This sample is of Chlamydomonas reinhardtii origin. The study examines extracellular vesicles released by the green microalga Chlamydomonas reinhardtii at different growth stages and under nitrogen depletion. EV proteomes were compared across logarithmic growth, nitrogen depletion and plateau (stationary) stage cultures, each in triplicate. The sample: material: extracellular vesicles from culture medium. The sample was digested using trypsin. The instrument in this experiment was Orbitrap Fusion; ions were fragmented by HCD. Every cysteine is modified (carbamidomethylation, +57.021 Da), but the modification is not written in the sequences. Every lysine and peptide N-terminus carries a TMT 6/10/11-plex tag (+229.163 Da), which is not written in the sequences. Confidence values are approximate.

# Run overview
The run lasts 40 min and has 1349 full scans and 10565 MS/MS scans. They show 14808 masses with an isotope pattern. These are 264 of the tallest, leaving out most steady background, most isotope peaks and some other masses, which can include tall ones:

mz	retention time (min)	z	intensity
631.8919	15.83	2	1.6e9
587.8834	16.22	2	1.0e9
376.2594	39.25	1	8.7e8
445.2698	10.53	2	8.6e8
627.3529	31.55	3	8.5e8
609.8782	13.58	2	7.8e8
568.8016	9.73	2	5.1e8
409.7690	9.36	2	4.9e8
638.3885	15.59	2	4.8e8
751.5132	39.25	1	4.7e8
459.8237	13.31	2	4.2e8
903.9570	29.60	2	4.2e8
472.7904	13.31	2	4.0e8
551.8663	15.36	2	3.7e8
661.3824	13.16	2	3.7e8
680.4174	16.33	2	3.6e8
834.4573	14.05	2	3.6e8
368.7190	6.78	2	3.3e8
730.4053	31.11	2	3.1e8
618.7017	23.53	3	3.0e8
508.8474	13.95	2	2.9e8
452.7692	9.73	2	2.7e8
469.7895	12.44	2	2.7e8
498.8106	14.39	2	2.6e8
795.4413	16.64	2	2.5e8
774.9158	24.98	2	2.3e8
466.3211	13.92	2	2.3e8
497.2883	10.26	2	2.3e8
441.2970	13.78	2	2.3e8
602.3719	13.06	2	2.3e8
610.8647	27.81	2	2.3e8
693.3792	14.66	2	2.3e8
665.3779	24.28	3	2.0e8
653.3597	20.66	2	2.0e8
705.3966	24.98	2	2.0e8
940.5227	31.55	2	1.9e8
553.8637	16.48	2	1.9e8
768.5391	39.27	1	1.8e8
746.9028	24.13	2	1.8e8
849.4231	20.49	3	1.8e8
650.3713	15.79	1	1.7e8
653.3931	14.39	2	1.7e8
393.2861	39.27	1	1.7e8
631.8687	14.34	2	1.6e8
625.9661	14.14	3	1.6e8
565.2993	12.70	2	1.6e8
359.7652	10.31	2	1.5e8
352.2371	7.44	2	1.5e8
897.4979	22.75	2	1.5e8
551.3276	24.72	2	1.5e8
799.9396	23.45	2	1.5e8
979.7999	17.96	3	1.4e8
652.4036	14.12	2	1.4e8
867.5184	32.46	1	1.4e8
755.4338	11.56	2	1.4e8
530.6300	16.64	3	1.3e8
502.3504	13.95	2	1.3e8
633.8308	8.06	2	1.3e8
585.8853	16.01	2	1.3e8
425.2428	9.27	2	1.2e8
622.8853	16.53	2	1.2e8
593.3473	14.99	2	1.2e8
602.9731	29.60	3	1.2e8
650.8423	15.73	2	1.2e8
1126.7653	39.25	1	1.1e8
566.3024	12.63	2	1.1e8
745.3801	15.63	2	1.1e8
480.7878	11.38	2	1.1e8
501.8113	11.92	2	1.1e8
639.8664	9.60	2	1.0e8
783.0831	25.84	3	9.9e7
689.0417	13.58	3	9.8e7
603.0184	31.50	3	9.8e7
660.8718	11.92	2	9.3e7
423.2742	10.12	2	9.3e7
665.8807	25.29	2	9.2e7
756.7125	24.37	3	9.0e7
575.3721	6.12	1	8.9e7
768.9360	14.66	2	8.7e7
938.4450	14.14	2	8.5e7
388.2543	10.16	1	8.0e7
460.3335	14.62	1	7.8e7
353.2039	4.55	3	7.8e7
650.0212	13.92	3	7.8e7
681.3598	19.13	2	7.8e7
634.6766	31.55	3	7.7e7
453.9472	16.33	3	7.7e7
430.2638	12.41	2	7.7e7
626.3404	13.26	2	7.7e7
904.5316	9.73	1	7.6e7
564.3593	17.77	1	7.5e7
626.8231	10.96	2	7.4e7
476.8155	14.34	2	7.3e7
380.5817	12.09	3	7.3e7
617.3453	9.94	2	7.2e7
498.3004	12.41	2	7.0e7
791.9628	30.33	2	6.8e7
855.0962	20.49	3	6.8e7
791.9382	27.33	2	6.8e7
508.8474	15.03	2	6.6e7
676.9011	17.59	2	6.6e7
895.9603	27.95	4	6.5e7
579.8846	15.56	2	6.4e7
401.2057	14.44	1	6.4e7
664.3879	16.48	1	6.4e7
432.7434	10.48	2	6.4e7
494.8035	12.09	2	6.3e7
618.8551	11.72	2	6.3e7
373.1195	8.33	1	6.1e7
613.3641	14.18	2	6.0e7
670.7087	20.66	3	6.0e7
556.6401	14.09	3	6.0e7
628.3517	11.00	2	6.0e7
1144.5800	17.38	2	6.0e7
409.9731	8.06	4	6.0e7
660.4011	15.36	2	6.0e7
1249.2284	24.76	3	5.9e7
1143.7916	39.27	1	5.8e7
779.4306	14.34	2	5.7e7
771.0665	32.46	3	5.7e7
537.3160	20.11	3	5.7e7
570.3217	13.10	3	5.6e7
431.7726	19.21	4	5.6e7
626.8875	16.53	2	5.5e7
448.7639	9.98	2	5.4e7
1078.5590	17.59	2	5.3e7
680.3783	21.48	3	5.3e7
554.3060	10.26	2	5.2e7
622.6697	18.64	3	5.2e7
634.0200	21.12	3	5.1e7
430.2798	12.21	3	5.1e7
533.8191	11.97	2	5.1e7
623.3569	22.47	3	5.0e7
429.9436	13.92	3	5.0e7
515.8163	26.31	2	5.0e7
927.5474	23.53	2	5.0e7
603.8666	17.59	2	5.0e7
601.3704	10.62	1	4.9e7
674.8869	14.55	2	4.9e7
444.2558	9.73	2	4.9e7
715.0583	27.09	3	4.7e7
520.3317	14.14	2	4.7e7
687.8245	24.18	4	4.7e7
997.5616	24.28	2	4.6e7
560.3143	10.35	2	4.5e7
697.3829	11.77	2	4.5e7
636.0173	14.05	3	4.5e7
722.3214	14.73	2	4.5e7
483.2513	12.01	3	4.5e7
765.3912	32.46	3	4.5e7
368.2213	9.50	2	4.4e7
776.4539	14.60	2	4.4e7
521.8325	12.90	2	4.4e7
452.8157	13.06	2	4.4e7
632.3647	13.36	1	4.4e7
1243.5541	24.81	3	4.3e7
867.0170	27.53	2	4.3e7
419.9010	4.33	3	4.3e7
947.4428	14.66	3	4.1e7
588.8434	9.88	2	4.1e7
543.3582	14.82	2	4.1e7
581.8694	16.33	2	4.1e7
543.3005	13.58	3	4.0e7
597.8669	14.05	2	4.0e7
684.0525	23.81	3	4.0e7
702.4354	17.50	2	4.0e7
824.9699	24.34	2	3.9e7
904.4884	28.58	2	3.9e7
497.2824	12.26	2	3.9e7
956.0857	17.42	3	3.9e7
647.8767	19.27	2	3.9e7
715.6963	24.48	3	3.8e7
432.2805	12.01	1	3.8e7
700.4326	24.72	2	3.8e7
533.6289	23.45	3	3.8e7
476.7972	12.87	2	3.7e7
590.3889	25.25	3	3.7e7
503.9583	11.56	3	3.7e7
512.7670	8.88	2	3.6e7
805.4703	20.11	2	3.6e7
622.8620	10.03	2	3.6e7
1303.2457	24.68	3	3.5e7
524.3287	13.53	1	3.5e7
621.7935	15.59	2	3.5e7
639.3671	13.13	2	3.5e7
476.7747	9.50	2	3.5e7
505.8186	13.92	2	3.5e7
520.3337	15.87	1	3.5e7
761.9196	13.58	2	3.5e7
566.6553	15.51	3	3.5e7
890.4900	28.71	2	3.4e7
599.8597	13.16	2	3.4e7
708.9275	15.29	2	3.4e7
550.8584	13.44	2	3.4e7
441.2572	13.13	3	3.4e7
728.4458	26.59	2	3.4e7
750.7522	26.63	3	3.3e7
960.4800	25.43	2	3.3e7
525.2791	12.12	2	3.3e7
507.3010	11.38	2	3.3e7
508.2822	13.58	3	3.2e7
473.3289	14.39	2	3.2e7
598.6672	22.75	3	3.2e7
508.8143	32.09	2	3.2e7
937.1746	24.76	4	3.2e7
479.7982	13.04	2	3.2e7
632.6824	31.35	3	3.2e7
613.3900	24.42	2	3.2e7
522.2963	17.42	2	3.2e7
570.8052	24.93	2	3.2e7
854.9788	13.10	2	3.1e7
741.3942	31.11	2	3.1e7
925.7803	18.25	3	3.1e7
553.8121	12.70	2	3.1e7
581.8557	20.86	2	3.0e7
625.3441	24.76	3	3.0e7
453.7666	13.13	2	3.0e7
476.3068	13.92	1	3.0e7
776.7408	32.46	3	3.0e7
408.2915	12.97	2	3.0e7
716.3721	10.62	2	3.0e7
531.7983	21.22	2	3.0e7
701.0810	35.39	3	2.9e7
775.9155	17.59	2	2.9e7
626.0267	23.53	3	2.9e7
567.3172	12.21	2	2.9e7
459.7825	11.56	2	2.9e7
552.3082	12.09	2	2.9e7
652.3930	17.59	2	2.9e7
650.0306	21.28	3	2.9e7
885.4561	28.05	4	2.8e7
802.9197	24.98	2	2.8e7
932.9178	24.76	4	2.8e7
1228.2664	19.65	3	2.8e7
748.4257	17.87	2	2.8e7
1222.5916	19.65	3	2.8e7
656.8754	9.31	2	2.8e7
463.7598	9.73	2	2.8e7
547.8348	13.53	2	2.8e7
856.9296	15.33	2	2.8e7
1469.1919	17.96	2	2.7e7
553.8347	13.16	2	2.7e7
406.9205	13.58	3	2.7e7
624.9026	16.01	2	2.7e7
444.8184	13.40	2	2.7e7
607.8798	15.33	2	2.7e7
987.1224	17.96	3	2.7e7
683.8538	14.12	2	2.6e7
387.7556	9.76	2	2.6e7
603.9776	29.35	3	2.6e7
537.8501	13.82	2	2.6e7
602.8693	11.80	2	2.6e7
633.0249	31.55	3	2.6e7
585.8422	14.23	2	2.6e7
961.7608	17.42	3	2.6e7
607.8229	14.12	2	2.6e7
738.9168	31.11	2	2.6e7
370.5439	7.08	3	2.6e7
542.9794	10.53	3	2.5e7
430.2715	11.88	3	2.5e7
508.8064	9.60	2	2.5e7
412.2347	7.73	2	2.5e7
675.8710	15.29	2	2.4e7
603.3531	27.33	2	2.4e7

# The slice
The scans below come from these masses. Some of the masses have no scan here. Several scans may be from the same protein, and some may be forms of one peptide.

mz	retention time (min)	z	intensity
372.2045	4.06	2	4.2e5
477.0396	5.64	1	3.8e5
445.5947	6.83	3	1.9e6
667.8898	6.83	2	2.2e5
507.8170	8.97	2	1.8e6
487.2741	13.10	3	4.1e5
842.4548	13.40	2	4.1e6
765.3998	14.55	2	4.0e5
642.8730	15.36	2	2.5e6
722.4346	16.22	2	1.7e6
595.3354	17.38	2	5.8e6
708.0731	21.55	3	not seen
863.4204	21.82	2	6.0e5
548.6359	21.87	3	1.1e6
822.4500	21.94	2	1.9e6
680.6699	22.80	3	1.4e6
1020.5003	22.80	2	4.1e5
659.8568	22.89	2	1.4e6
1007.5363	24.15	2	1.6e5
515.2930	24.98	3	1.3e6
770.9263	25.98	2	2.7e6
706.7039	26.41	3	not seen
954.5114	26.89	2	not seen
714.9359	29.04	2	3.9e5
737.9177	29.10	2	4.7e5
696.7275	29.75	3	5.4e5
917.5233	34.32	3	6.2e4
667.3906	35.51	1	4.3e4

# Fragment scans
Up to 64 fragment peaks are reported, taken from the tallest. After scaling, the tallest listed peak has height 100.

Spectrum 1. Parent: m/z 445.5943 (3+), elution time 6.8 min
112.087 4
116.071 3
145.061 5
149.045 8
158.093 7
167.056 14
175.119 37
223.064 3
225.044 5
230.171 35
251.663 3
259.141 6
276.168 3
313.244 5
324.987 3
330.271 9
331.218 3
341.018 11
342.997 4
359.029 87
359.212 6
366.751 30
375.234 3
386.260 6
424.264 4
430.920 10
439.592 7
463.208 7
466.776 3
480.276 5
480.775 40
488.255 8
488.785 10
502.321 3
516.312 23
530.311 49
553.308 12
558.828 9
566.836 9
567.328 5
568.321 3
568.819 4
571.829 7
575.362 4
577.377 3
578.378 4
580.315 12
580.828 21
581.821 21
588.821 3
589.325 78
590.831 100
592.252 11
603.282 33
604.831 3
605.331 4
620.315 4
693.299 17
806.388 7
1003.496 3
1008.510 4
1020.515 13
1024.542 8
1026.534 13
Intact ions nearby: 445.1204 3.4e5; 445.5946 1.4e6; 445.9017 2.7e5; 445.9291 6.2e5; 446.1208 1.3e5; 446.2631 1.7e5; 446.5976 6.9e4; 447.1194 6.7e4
Fragment ions: 175.119 y1, 276.168 y2, 375.234 y3, 366.751 y4++, 424.264 y5++, 488.785 y6++, 359.212 b1, 488.255 b2, 603.282 b3, 480.775 b4++, 530.311 b5++, 580.828 b6++, 158.093 y1-NH3, 259.141 y2-NH3, 480.276 y6-NH3++, 571.829 b6-H2O++, 331.218 a1, 439.592 precursor-H2O+++, 112.087 R-NH3 immonium, 230.171 cleaved tag
Peptide: EEDKVTR (prob. 0.99)
Protein: BAR domain-containing protein (CHLRE_09g392500v5, A8IZS7)

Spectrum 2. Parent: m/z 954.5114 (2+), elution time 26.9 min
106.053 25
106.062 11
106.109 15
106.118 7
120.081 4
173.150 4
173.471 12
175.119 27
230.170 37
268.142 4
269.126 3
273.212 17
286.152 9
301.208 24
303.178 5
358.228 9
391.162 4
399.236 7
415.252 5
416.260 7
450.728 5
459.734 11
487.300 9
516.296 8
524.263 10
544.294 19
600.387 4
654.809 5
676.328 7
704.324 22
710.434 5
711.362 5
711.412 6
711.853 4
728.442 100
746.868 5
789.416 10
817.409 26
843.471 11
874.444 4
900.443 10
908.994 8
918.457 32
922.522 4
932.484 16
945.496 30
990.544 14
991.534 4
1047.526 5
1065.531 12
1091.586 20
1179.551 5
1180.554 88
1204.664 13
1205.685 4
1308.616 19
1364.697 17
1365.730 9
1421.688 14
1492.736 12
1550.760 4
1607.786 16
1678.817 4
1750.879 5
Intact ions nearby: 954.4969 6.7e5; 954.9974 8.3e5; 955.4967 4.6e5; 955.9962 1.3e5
Fragment ions: nothing assigned
Peptide: unknown

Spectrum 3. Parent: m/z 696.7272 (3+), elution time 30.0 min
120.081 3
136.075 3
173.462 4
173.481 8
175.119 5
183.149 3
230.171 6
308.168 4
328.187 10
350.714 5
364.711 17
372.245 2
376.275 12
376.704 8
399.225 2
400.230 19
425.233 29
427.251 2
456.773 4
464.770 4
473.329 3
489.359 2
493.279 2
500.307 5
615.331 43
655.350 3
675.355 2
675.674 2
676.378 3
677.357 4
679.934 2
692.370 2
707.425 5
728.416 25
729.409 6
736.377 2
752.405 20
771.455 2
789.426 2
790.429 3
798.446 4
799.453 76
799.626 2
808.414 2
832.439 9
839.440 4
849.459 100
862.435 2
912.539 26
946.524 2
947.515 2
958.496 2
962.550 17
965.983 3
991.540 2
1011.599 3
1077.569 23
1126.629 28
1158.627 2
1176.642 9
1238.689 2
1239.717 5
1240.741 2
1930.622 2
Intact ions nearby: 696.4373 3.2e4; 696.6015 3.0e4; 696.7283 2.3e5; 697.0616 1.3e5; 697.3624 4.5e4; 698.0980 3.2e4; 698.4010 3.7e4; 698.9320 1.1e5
Fragment ions: nothing assigned
Peptide: not identified

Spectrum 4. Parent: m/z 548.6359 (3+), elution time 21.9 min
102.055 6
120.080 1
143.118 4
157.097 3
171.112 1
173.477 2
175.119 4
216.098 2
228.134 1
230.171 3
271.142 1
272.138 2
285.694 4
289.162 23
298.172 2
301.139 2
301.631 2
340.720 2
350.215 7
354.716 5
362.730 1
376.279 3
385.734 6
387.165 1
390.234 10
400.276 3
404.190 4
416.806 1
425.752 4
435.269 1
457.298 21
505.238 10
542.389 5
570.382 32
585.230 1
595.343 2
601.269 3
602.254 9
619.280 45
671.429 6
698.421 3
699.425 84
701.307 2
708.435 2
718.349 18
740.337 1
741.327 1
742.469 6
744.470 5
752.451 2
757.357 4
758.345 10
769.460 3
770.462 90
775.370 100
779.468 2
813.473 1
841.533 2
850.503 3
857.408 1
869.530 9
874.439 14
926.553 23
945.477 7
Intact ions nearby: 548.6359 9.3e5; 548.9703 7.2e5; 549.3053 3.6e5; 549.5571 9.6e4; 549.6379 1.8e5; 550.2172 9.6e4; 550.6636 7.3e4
Fragment ions: 175.119 y1, 289.162 y2, 404.190 y3, 505.238 y4, 619.280 y5, 718.349 y6, 775.370 y7, 874.439 y8, 945.477 y9, 400.276 b2, 457.298 b3, 570.382 b4, 699.425 b5, 770.462 b6, 869.530 b7, 926.553 b8, 272.138 y2-NH3, 387.165 y3-NH3, 601.269 y5-H2O, 602.254 y5-NH3, 301.139 y5-H2O++, 301.631 y5-NH3++, 757.357 y7-H2O, 758.345 y7-NH3, 857.408 y8-NH3, 752.451 b6-H2O, 542.389 a4, 671.429 a5, 742.469 a6, 841.533 a7, 143.118 internal LG-CO, 157.097 internal VG, 171.112 internal LG, 216.098 internal NT, 228.134 internal AVG, 271.142 internal GVN, 102.055 E immonium, 230.171 cleaved tag
Peptide: GLGLEAVGVNTDNR (prob. 0.99)
Protein: Dihydrolipoyl dehydrogenase (CHLRE_18g749847v5, A8J1T4)

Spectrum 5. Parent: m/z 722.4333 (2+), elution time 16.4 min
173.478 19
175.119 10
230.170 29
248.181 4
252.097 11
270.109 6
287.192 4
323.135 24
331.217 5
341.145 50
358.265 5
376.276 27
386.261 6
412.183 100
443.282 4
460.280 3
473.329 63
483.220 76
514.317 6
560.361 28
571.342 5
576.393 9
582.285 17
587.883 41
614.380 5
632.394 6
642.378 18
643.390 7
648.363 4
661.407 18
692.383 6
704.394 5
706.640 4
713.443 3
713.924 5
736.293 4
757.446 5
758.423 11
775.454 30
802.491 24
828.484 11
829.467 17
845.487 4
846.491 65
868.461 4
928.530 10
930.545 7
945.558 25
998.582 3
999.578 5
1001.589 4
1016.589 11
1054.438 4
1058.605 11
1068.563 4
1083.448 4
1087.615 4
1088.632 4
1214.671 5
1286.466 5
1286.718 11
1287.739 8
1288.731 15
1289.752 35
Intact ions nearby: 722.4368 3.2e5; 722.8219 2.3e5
Fragment ions: 376.276 y1, 576.393 y3, 802.491 y5, 930.545 y7, 1001.589 y8, 1058.605 y9, 287.192 b1, 386.261 b2, 443.282 b3, 514.317 b4, 571.342 b5, 642.378 b6, 358.265 a2, 614.380 a6, 713.924 precursor-NH3++, 230.170 cleaved tag
Peptide: GVGAGAPESLK (prob. 0.90)
Protein: WW domain-containing protein (CHLRE_10g421950v5, A0A2K3D995)

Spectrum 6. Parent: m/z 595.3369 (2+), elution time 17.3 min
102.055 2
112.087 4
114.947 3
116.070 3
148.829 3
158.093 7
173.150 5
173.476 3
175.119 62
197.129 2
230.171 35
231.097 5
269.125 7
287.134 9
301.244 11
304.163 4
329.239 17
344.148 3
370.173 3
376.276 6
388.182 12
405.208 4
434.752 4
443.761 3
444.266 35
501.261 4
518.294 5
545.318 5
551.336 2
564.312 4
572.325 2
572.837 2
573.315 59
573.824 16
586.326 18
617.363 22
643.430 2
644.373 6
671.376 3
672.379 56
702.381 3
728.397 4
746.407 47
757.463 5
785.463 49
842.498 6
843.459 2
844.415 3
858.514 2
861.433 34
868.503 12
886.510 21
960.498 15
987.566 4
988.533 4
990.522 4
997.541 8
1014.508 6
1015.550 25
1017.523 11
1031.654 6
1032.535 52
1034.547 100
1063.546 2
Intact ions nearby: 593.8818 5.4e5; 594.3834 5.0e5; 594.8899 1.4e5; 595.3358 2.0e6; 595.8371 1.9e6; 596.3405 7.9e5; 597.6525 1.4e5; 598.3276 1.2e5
Fragment ions: 175.119 y1, 304.163 y2, 405.208 y3, 518.294 y4, 617.363 y5, 746.407 y6, 861.433 y7, 329.239 b1, 444.266 b2, 573.315 b3, 672.379 b4, 785.463 b5, 886.510 b6, 1015.550 b7, 158.093 y1-NH3, 287.134 y2-NH3, 388.182 y3-NH3, 728.397 y6-H2O, 868.503 b6-H2O, 997.541 b7-H2O, 301.244 a1, 545.318 a3, 757.463 a5, 858.514 a6, 586.326 precursor-H2O++, 231.097 internal TE, 344.148 internal DEV, 102.055 E immonium, 112.087 R-NH3 immonium, 230.171 cleaved tag
Peptide: VDEVLTER (prob. 0.99)
Protein: Intraflagellar transport protein 74 (IFT74, Q6RCE1)

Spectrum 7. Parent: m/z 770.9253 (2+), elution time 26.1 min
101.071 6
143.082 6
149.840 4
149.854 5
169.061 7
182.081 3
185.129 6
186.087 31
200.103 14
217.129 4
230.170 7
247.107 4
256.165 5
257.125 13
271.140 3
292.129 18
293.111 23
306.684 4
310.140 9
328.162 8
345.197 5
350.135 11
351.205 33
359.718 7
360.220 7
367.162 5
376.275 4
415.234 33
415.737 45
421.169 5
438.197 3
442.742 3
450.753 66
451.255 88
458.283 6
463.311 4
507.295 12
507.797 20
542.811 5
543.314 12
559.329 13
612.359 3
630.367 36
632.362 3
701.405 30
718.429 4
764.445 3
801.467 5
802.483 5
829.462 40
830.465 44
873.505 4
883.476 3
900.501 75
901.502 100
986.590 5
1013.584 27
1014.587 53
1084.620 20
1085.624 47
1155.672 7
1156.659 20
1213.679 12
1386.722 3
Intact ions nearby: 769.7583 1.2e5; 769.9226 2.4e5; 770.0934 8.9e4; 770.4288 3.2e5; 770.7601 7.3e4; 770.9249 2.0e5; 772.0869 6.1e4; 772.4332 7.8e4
Fragment ions: 376.275 y1, 463.311 y2, 830.465 b5-H2O, 230.170 cleaved tag
Peptide: FVCIVDDSK (prob. 0.45); something else (prob. 0.55)
Protein: ribose-5-phosphate isomerase (CHLRE_03g187450v5, A8IRQ1), if the peptide is right

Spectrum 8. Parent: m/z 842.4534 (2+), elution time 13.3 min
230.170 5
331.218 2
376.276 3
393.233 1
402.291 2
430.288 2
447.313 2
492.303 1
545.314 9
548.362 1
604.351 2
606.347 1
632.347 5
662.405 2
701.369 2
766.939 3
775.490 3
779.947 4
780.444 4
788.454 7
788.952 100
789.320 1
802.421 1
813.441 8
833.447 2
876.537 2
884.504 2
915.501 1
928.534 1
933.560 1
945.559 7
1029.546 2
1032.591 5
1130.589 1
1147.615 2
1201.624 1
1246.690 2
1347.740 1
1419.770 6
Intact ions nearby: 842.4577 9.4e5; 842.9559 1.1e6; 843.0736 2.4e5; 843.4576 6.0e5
Fragment ions: nothing assigned
Peptide: no reliable match

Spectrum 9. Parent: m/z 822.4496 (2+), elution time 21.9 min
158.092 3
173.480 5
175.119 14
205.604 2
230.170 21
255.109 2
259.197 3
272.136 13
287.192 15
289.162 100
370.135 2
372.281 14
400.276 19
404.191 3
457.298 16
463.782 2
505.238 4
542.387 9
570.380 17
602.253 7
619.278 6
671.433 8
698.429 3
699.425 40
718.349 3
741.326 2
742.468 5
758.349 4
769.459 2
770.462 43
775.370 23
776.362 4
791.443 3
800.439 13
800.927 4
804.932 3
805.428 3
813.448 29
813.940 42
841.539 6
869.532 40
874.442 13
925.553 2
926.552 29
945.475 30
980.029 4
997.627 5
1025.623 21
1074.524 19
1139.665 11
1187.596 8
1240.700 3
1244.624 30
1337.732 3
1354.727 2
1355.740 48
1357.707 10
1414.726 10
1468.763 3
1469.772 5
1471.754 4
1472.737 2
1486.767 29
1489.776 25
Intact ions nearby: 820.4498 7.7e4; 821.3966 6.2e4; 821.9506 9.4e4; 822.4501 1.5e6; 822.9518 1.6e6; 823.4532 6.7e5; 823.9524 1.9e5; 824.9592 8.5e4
The same neutral mass as scan 4, in a different charge state and at about the same time. The peaks in common include scan 4's y2, y3, y4, y5, y6, y7, y8 and y9.
Fragment ions: 175.119 y1, 289.162 y2, 404.191 y3, 505.238 y4, 619.278 y5, 718.349 y6, 775.370 y7, 874.442 y8, 945.475 y9, 1074.524 y10, 1187.596 y11, 1244.624 y12, 1357.707 y13, 287.192 b1, 400.276 b2, 457.298 b3, 570.380 b4, 699.425 b5, 770.462 b6, 869.532 b7, 926.552 b8, 1025.623 b9, 1139.665 b10, 1355.740 b12, 1469.772 b13, 158.092 y1-NH3, 272.136 y2-NH3, 602.253 y5-NH3, 758.349 y7-NH3, 1337.732 b12-H2O, 259.197 a1, 372.281 a2, 542.387 a4, 671.433 a5, 742.468 a6, 841.539 a7, 997.627 a9, 813.448 precursor-H2O++, 813.940 precursor-NH3++, 230.170 cleaved tag
Peptide: GLGLEAVGVNTDNR (prob. 0.99)
Protein: Dihydrolipoyl dehydrogenase (CHLRE_18g749847v5, A8J1T4)

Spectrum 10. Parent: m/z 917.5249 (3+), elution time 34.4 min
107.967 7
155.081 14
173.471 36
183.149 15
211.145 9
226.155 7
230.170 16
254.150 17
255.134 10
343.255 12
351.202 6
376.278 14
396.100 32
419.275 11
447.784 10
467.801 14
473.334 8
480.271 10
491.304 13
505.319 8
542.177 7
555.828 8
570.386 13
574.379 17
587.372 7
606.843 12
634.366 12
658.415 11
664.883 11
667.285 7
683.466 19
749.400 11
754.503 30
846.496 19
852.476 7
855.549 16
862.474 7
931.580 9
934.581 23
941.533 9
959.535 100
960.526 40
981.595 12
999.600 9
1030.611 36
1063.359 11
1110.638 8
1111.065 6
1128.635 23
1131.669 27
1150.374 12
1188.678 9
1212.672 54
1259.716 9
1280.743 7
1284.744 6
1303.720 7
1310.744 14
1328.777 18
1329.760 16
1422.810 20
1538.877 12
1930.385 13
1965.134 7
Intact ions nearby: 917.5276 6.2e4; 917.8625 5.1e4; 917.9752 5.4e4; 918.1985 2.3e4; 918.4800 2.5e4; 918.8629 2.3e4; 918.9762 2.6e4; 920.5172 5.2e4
Fragment ions: 376.278 y1, 505.319 y2, 634.366 y3, 749.400 y4, 862.474 y5, 959.535 y6, 480.271 y6++, 1212.672 y9, 606.843 y9++, 1422.810 y11, 570.386 b3, 683.466 b4, 754.503 b5, 855.549 b6, 999.600 b8, 1128.635 b9, 1328.777 b11, 1538.877 b13, 941.533 y6-H2O, 981.595 b8-H2O, 1110.638 b9-H2O, 1310.744 b11-H2O, 155.081 internal PG, 183.149 internal PL-CO, 211.145 internal PL, 254.150 internal PGV, 351.202 internal PGVP, 230.170 cleaved tag
Peptide: NILLATGSEVTPLPGVPIDEEK (prob. 0.98)
Protein: Dihydrolipoyl dehydrogenase (CHLRE_18g749847v5, A8J1T4)

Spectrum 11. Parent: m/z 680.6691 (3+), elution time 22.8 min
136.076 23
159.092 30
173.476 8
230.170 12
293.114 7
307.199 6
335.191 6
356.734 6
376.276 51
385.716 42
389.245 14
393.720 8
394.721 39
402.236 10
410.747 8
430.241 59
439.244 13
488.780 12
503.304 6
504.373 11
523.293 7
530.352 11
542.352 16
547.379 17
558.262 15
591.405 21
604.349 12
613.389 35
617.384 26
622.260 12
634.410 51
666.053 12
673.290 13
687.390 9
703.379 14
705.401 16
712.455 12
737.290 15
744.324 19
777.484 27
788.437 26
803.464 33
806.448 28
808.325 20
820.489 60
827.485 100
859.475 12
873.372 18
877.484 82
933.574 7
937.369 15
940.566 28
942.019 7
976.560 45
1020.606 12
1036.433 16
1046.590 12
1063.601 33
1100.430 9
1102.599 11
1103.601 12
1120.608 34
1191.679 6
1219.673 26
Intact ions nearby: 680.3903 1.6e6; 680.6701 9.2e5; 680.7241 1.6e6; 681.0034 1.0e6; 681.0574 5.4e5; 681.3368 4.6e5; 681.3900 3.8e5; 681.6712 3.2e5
Fragment ions: 622.260 y5, 737.290 y6, 808.325 y7, 937.369 y8, 1100.430 y9, 542.352 b3, 613.389 b4, 712.455 b5, 827.485 b6, 940.566 b7, 558.262 y5-CH4SO, 673.290 y6-CH4SO, 744.324 y7-CH4SO, 873.372 y8-CH4SO, 1036.433 y9-CH4SO, 136.076 Y immonium, 230.170 cleaved tag
Peptide: AIQAVDIYEADGENM(+15.99)R (prob. 0.99)
Protein: WW domain-containing protein (CHLRE_10g421950v5, A0A2K3D995)

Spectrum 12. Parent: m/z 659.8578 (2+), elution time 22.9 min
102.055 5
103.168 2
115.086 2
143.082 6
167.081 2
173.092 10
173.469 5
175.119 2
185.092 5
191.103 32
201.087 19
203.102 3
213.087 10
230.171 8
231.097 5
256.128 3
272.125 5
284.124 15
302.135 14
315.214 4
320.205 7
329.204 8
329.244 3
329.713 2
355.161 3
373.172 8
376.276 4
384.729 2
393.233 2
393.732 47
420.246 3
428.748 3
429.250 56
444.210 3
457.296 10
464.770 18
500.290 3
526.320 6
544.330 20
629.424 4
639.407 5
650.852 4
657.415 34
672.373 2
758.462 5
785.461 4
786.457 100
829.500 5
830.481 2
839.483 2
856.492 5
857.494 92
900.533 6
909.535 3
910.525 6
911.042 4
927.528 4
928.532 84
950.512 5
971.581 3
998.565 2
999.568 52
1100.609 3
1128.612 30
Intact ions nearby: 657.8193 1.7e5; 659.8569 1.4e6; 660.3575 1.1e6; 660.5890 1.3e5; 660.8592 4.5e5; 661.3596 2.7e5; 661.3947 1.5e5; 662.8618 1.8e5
Fragment ions: 191.103 y2, 457.296 b2, 544.330 b3, 657.415 b4, 786.457 b5, 857.494 b6, 928.532 b7, 999.568 b8, 1128.612 b9, 173.092 y2-H2O, 302.135 y3-H2O, 373.172 y4-H2O, 444.210 y5-H2O, 526.320 b3-H2O, 639.407 b4-H2O, 839.483 b6-H2O, 910.525 b7-H2O, 629.424 a4, 758.462 a5, 829.500 a6, 900.533 a7, 1100.609 a9, 650.852 precursor-H2O++, 115.086 internal AA-CO, 143.082 internal AA, 201.087 internal EA, 203.102 internal ET-CO, 213.087 internal ET-H2O, 231.097 internal ET, 272.125 internal EAA, 102.055 E immonium, 230.171 cleaved tag
Peptide: VQSLEAAAETA (prob. 0.99)
Protein: Flagellar associated protein 174 (CHLRE_02g105950v5, A8I439)

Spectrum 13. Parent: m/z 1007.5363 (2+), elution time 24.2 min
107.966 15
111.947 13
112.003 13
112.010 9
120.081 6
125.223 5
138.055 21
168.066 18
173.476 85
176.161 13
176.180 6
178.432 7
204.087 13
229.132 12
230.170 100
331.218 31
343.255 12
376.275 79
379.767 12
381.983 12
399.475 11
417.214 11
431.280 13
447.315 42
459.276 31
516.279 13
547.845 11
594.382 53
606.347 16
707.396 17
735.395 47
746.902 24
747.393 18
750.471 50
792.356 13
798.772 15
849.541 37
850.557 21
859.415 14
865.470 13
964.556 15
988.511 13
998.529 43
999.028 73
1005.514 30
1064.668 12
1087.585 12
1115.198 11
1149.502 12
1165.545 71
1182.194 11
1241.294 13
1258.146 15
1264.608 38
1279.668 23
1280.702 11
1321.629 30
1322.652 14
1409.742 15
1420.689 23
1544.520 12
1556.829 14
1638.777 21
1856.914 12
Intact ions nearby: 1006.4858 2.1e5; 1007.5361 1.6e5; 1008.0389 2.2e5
Fragment ions: 376.275 y1, 447.315 y2, 594.382 y3, 750.471 y5, 849.541 y6, 964.556 y7, 1279.668 y10, 331.218 b1, 459.276 b2, 606.347 b3, 735.395 b4, 1165.545 b8, 1264.608 b9, 1321.629 b10, 1420.689 b11, 1638.777 b13, 431.280 a2, 707.396 a4, 998.529 precursor-H2O++, 999.028 precursor-NH3++, 120.081 F immonium, 230.170 cleaved tag
Peptide: TQFENSNDVGVFAK (prob. 0.99)
Protein: Eukaryotic translation initiation factor 6 (EIF6, A8HUE0)

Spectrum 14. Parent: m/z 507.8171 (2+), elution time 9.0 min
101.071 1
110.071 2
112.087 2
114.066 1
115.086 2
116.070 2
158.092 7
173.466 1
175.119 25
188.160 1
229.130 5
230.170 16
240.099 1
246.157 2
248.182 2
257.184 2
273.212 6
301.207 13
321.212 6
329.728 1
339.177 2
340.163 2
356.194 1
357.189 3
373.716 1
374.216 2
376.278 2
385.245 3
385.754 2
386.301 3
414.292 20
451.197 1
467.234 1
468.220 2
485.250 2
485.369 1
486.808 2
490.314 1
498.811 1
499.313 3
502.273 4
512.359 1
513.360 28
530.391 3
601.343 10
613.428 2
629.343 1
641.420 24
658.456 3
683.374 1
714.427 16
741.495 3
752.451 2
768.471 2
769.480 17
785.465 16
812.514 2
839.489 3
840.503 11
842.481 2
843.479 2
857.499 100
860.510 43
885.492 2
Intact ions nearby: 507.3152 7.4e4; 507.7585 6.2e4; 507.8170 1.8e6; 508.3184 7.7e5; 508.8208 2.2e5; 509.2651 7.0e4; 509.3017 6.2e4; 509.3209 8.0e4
Fragment ions: 175.119 y1, 246.157 y2, 374.216 y3, 502.273 y4, 601.343 y5, 714.427 y6, 301.207 b1, 414.292 b2, 513.360 b3, 641.420 b4, 769.480 b5, 158.092 y1-NH3, 229.130 y2-NH3, 357.189 y3-NH3, 485.250 y4-NH3, 752.451 b5-NH3, 273.212 a1, 386.301 a2, 485.369 a3, 613.428 a4, 498.811 precursor-H2O++, 356.194 internal VQQ, 101.071 Q immonium, 112.087 R-NH3 immonium, 230.170 cleaved tag
Peptide: AIVQQAR (prob. 0.95)
Protein: Proteasome subunit alpha type (CHLRE_17g705400v5, A8IRE2)

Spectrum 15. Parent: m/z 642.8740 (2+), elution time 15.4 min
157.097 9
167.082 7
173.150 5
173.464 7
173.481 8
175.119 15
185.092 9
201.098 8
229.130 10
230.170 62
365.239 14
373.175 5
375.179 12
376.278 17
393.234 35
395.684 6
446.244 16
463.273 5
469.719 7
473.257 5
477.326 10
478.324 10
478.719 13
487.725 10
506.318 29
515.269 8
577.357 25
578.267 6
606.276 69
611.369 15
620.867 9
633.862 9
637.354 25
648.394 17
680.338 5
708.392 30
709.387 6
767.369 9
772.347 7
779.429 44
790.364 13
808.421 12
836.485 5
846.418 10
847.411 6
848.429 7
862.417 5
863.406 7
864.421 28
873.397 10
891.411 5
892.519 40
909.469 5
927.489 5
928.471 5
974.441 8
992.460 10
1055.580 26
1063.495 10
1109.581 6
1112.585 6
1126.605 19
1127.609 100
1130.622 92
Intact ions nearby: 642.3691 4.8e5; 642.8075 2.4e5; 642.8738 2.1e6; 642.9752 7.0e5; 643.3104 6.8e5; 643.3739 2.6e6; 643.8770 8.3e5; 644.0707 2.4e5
Fragment ions: 376.278 y1, 477.326 y2, 637.354 y3, 708.392 y4, 779.429 y5, 892.519 y6, 393.234 b1, 506.318 b2, 577.357 b3, 648.394 b4, 808.421 b5, 909.469 b6, 365.239 a1, 478.324 a2, 633.862 precursor-H2O++, 230.170 cleaved tag
Peptide: YLAACTK (prob. 0.99)
Protein: ATP-dependent Clp protease proteolytic subunit (CHLRE_03g204350v5, A8IXD6)

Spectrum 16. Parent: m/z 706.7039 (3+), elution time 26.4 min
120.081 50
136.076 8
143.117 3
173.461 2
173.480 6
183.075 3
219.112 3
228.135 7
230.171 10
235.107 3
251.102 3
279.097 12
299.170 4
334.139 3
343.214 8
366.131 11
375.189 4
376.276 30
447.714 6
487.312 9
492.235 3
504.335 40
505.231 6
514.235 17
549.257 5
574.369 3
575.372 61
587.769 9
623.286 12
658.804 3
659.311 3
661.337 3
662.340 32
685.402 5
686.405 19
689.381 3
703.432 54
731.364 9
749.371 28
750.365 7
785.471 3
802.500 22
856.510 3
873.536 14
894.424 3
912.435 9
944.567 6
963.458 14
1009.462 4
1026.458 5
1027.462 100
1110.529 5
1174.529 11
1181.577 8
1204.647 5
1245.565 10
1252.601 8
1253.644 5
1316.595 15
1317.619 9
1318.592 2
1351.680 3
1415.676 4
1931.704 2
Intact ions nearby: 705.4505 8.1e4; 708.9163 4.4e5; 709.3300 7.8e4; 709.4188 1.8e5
Fragment ions: 376.276 y1, 504.335 y2, 575.372 y3, 703.432 y4, 802.500 y5, 873.536 y6, 944.567 y7, 492.235 b2, 549.257 b3, 662.340 b4, 749.371 b5, 912.435 b6, 1027.462 b7, 1174.529 b8, 1245.565 b9, 1316.595 b10, 1415.676 b11, 487.312 y2-NH3, 686.405 y4-NH3, 785.471 y5-NH3, 856.510 y6-NH3, 731.364 b5-H2O, 894.424 b6-H2O, 963.458 b7-CH4SO, 1110.529 b8-CH4SO, 1181.577 b9-CH4SO, 1252.601 b10-CH4SO, 1351.680 b11-CH4SO, 219.112 internal FA, 228.135 internal VQ, 251.102 internal SY, 279.097 internal YD, 299.170 internal AVQ, 334.139 internal DFA, 366.131 internal SYD, 120.081 F immonium, 136.076 Y immonium, 230.171 cleaved tag
Peptide: M(+15.99)DGLSYDFAAVQAQK (prob. 0.99)
Protein: Dihydrolipoyl dehydrogenase (CHLRE_18g749847v5, A8J1T4)

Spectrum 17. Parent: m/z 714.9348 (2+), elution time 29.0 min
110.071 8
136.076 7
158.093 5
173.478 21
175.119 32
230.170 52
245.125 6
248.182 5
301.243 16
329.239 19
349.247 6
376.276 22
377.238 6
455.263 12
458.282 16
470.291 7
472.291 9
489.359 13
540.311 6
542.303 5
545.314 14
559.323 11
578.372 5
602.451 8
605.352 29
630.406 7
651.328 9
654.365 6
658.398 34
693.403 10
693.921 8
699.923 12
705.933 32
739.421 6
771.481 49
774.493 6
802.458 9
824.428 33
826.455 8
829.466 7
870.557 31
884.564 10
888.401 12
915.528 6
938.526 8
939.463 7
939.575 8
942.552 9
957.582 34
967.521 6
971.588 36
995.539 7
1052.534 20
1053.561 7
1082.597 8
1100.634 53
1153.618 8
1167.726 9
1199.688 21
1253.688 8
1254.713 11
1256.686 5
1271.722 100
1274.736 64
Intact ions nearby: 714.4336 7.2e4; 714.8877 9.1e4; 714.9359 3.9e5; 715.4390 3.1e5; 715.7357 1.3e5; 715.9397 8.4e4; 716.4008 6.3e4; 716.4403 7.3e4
Fragment ions: 175.119 y1, 472.291 y4, 559.323 y5, 884.564 y8, 971.588 y9, 1100.634 y10, 329.239 b1, 458.282 b2, 545.314 b3, 658.398 b4, 771.481 b5, 870.557 b6, 957.582 b7, 1167.726 b9, 158.093 y1-NH3, 245.125 y2-NH3, 455.263 y4-NH3, 542.303 y5-NH3, 377.238 y7-H2O++, 939.575 b7-H2O, 301.243 a1, 630.406 a4, 705.933 precursor-H2O++, 230.170 cleaved tag
Peptide: VESLLVSPISR (prob. 0.99)
Protein: RNA helicase (CHLRE_03g182950v5, A0A2K3DXU4)

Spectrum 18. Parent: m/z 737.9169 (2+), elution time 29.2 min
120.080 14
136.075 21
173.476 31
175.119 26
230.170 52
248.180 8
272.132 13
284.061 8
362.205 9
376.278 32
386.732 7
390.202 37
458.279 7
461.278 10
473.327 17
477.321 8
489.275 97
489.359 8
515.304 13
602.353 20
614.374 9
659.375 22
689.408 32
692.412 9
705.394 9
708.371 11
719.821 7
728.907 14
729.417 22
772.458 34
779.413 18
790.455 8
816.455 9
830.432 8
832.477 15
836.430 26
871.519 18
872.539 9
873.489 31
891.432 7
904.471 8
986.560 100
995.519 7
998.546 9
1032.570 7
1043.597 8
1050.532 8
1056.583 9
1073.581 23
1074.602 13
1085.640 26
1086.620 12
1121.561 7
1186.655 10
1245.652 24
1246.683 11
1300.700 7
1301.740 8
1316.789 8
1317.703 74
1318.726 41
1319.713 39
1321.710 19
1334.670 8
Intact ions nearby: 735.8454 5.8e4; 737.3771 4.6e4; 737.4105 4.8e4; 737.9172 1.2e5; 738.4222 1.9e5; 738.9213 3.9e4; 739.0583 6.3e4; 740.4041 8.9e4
Fragment ions: 175.119 y1, 816.455 y7, 873.489 y8, 1085.640 y10, 390.202 b1, 489.275 b2, 602.353 b3, 659.375 b4, 772.458 b5, 871.519 b6, 986.560 b7, 1073.581 b8, 1186.655 b9, 1300.700 b10, 272.132 y2-NH3, 362.205 a1, 461.278 a2, 728.907 precursor-H2O++, 729.417 precursor-NH3++, 230.170 cleaved tag
Peptide: CVLGLVDSINR (prob. 0.99)
Protein: Uncharacterized protein (CHLRE_06g278221v5, A0A2K3DP79)

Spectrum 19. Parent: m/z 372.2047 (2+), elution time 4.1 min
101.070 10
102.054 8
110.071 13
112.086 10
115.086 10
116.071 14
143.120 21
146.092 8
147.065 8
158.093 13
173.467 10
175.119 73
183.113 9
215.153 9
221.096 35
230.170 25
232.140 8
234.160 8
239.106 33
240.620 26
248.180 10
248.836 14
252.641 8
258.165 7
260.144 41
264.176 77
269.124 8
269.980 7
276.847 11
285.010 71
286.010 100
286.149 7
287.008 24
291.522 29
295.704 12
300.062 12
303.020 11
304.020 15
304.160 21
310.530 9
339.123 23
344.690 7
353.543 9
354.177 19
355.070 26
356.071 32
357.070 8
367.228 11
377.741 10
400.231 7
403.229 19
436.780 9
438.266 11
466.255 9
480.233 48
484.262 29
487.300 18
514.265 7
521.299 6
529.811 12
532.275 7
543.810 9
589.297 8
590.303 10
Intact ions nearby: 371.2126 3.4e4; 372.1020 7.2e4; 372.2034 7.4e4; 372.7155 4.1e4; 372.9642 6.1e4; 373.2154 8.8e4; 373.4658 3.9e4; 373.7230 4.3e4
Fragment ions: nothing assigned
Peptide: unidentified

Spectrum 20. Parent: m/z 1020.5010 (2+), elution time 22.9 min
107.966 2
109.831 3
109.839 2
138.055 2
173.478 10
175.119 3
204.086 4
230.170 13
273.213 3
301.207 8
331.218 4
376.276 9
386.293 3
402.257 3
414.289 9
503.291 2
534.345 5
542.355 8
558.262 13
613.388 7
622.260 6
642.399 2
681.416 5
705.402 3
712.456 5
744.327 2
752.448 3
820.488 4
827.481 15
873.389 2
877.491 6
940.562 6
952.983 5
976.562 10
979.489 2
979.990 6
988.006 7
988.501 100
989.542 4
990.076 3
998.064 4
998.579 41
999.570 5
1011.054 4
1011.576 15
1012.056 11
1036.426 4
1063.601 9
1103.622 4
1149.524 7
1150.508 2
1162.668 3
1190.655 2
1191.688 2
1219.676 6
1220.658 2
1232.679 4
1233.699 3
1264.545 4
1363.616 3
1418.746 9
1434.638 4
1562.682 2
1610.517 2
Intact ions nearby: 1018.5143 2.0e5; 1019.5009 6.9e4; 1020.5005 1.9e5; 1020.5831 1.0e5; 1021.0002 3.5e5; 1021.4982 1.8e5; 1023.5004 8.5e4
Same neutral mass as scan 11, at another charge and at about the same time. The peaks in common include that scan's b3, b4, b5, b6, b7 and y5.
Fragment ions: 175.119 y1, 622.260 y5, 301.207 b1, 414.289 b2, 542.355 b3, 613.388 b4, 712.456 b5, 827.481 b6, 940.562 b7, 1103.622 b8, 1232.679 b9, 1418.746 b11, 558.262 y5-CH4SO, 744.327 y7-CH4SO, 1036.426 y9-CH4SO, 1149.524 y10-CH4SO, 1264.545 y11-CH4SO, 1363.616 y12-CH4SO, 273.213 a1, 386.293 a2, 988.501 precursor-CH4SO++, 230.170 cleaved tag
Peptide: AIQAVDIYEADGENM(+15.99)R (prob. 0.99)
Protein: WW domain-containing protein (CHLRE_10g421950v5, A0A2K3D995)

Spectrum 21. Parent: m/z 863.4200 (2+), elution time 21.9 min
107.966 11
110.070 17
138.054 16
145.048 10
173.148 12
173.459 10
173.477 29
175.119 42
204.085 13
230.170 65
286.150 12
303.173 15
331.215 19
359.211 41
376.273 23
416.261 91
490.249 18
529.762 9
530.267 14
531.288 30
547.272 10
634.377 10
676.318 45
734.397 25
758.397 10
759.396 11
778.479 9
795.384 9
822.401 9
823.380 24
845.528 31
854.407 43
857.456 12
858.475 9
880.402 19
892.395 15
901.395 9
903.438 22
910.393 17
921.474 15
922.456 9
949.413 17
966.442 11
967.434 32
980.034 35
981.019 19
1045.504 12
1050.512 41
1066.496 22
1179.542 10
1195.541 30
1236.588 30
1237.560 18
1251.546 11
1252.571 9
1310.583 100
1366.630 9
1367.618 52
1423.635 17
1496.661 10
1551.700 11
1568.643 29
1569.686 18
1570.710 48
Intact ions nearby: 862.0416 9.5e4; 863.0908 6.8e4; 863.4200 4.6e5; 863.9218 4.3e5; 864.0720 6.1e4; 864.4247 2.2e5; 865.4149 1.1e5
Fragment ions: 175.119 y1, 303.173 y2, 416.261 y3, 531.288 y4, 759.396 y6, 903.438 y8, 1050.512 y9, 1179.542 y10, 1236.588 y11, 1367.618 y12, 359.211 b1, 490.249 b2, 547.272 b3, 676.318 b4, 823.380 b5, 880.402 b6, 967.434 b7, 1066.496 b8, 1195.541 b9, 1310.583 b10, 1423.635 b11, 1551.700 b12, 286.150 y2-NH3, 949.413 b7-H2O, 331.215 a1, 795.384 a5, 854.407 precursor-H2O++, 230.170 cleaved tag
Peptide: EMGEFGSVEDIQR (prob. 0.99)
Protein: Intraflagellar transport protein 74 (IFT74, Q6RCE1)

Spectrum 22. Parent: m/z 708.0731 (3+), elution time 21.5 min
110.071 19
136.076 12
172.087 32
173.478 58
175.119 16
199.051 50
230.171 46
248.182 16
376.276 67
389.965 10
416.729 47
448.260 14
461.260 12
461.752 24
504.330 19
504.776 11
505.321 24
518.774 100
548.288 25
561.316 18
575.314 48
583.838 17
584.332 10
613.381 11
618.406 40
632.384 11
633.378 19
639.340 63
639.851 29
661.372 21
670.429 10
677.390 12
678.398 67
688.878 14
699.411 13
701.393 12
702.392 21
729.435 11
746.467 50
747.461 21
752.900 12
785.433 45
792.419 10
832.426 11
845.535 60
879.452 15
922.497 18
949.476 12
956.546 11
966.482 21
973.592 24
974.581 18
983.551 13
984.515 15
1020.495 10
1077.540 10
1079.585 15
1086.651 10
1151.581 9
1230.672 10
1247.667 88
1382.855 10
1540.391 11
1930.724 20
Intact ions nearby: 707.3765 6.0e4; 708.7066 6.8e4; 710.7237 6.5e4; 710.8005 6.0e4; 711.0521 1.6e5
Fragment ions: 376.276 y1, 505.321 y2, 618.406 y3, 746.467 y4, 845.535 y5, 973.592 y6, 785.433 b5, 922.497 b6, 461.752 b6++, 518.774 b7++, 575.314 b8++, 639.340 b9++, 688.878 b10++, 752.900 b11++, 729.435 y4-NH3, 956.546 y6-NH3, 702.392 precursor-NH3+++, 110.071 H immonium, 230.171 cleaved tag
Peptide: AQLQDHNLQVQLEK (prob. 0.99)
Protein: Intraflagellar transport protein 74 (IFT74, Q6RCE1)

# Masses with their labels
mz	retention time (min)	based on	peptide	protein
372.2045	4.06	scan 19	unlabelled	-
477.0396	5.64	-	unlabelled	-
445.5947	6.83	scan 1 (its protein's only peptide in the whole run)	EEDKVTR	BAR domain-containing protein (A8IZS7) (rests on one peptide)
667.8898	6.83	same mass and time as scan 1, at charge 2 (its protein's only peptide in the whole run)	EEDKVTR	BAR domain-containing protein (A8IZS7) (rests on one peptide)
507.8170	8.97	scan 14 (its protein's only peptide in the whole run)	AIVQQAR	Proteasome subunit alpha type (A8IRE2) (rests on one peptide)
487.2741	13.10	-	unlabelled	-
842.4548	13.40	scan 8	unlabelled	-
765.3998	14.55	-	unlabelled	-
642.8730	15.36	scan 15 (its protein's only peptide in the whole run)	YLAACTK	ATP-dependent Clp protease proteolytic subunit (A8IXD6) (rests on one peptide)
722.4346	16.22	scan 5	GVGAGAPESLK	WW domain-containing protein (A0A2K3D995)
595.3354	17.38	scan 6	VDEVLTER	IFT74
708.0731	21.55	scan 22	AQLQDHNLQVQLEK	IFT74
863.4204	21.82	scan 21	EMGEFGSVEDIQR	IFT74
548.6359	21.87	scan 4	GLGLEAVGVNTDNR	Dihydrolipoyl dehydrogenase (A8J1T4)
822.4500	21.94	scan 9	GLGLEAVGVNTDNR	Dihydrolipoyl dehydrogenase (A8J1T4)
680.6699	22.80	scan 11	AIQAVDIYEADGENM(+15.99)R	WW domain-containing protein (A0A2K3D995)
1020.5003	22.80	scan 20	AIQAVDIYEADGENM(+15.99)R	WW domain-containing protein (A0A2K3D995)
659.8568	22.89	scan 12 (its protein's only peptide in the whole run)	VQSLEAAAETA	Flagellar associated protein 174 (A8I439) (rests on one peptide)
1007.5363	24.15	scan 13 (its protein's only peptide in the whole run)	TQFENSNDVGVFAK	EIF6 (rests on one peptide)
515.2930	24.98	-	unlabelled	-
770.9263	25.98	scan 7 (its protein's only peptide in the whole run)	FVCIVDDSK (only a guess)	ribose-5-phosphate isomerase (A8IRQ1), if the peptide is right (rests on one peptide)
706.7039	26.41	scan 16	M(+15.99)DGLSYDFAAVQAQK	Dihydrolipoyl dehydrogenase (A8J1T4)
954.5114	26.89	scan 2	unlabelled	-
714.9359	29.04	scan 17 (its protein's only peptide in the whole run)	VESLLVSPISR	RNA helicase (A0A2K3DXU4) (rests on one peptide)
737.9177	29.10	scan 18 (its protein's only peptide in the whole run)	CVLGLVDSINR	Uncharacterized protein (A0A2K3DP79) (rests on one peptide)
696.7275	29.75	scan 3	unlabelled	-
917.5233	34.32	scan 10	NILLATGSEVTPLPGVPIDEEK	Dihydrolipoyl dehydrogenase (A8J1T4)
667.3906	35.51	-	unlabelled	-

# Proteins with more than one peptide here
- Scans 4, 9, 10 and 16: 3 peptides of Dihydrolipoyl dehydrogenase (CHLRE_18g749847v5, A8J1T4). These scans cover residues 108-122, 173-194 and 314-327 of its 502 residues.
- Scans 5, 11 and 20: 2 peptides of WW domain-containing protein (CHLRE_10g421950v5, A0A2K3D995). These scans cover residues 430-440 and 727-742 of its 755 residues.
- Scans 6, 21 and 22: 3 peptides of Intraflagellar transport protein 74 (IFT74, Q6RCE1). These scans cover residues 229-236, 526-538 and 577-590 of its 641 residues.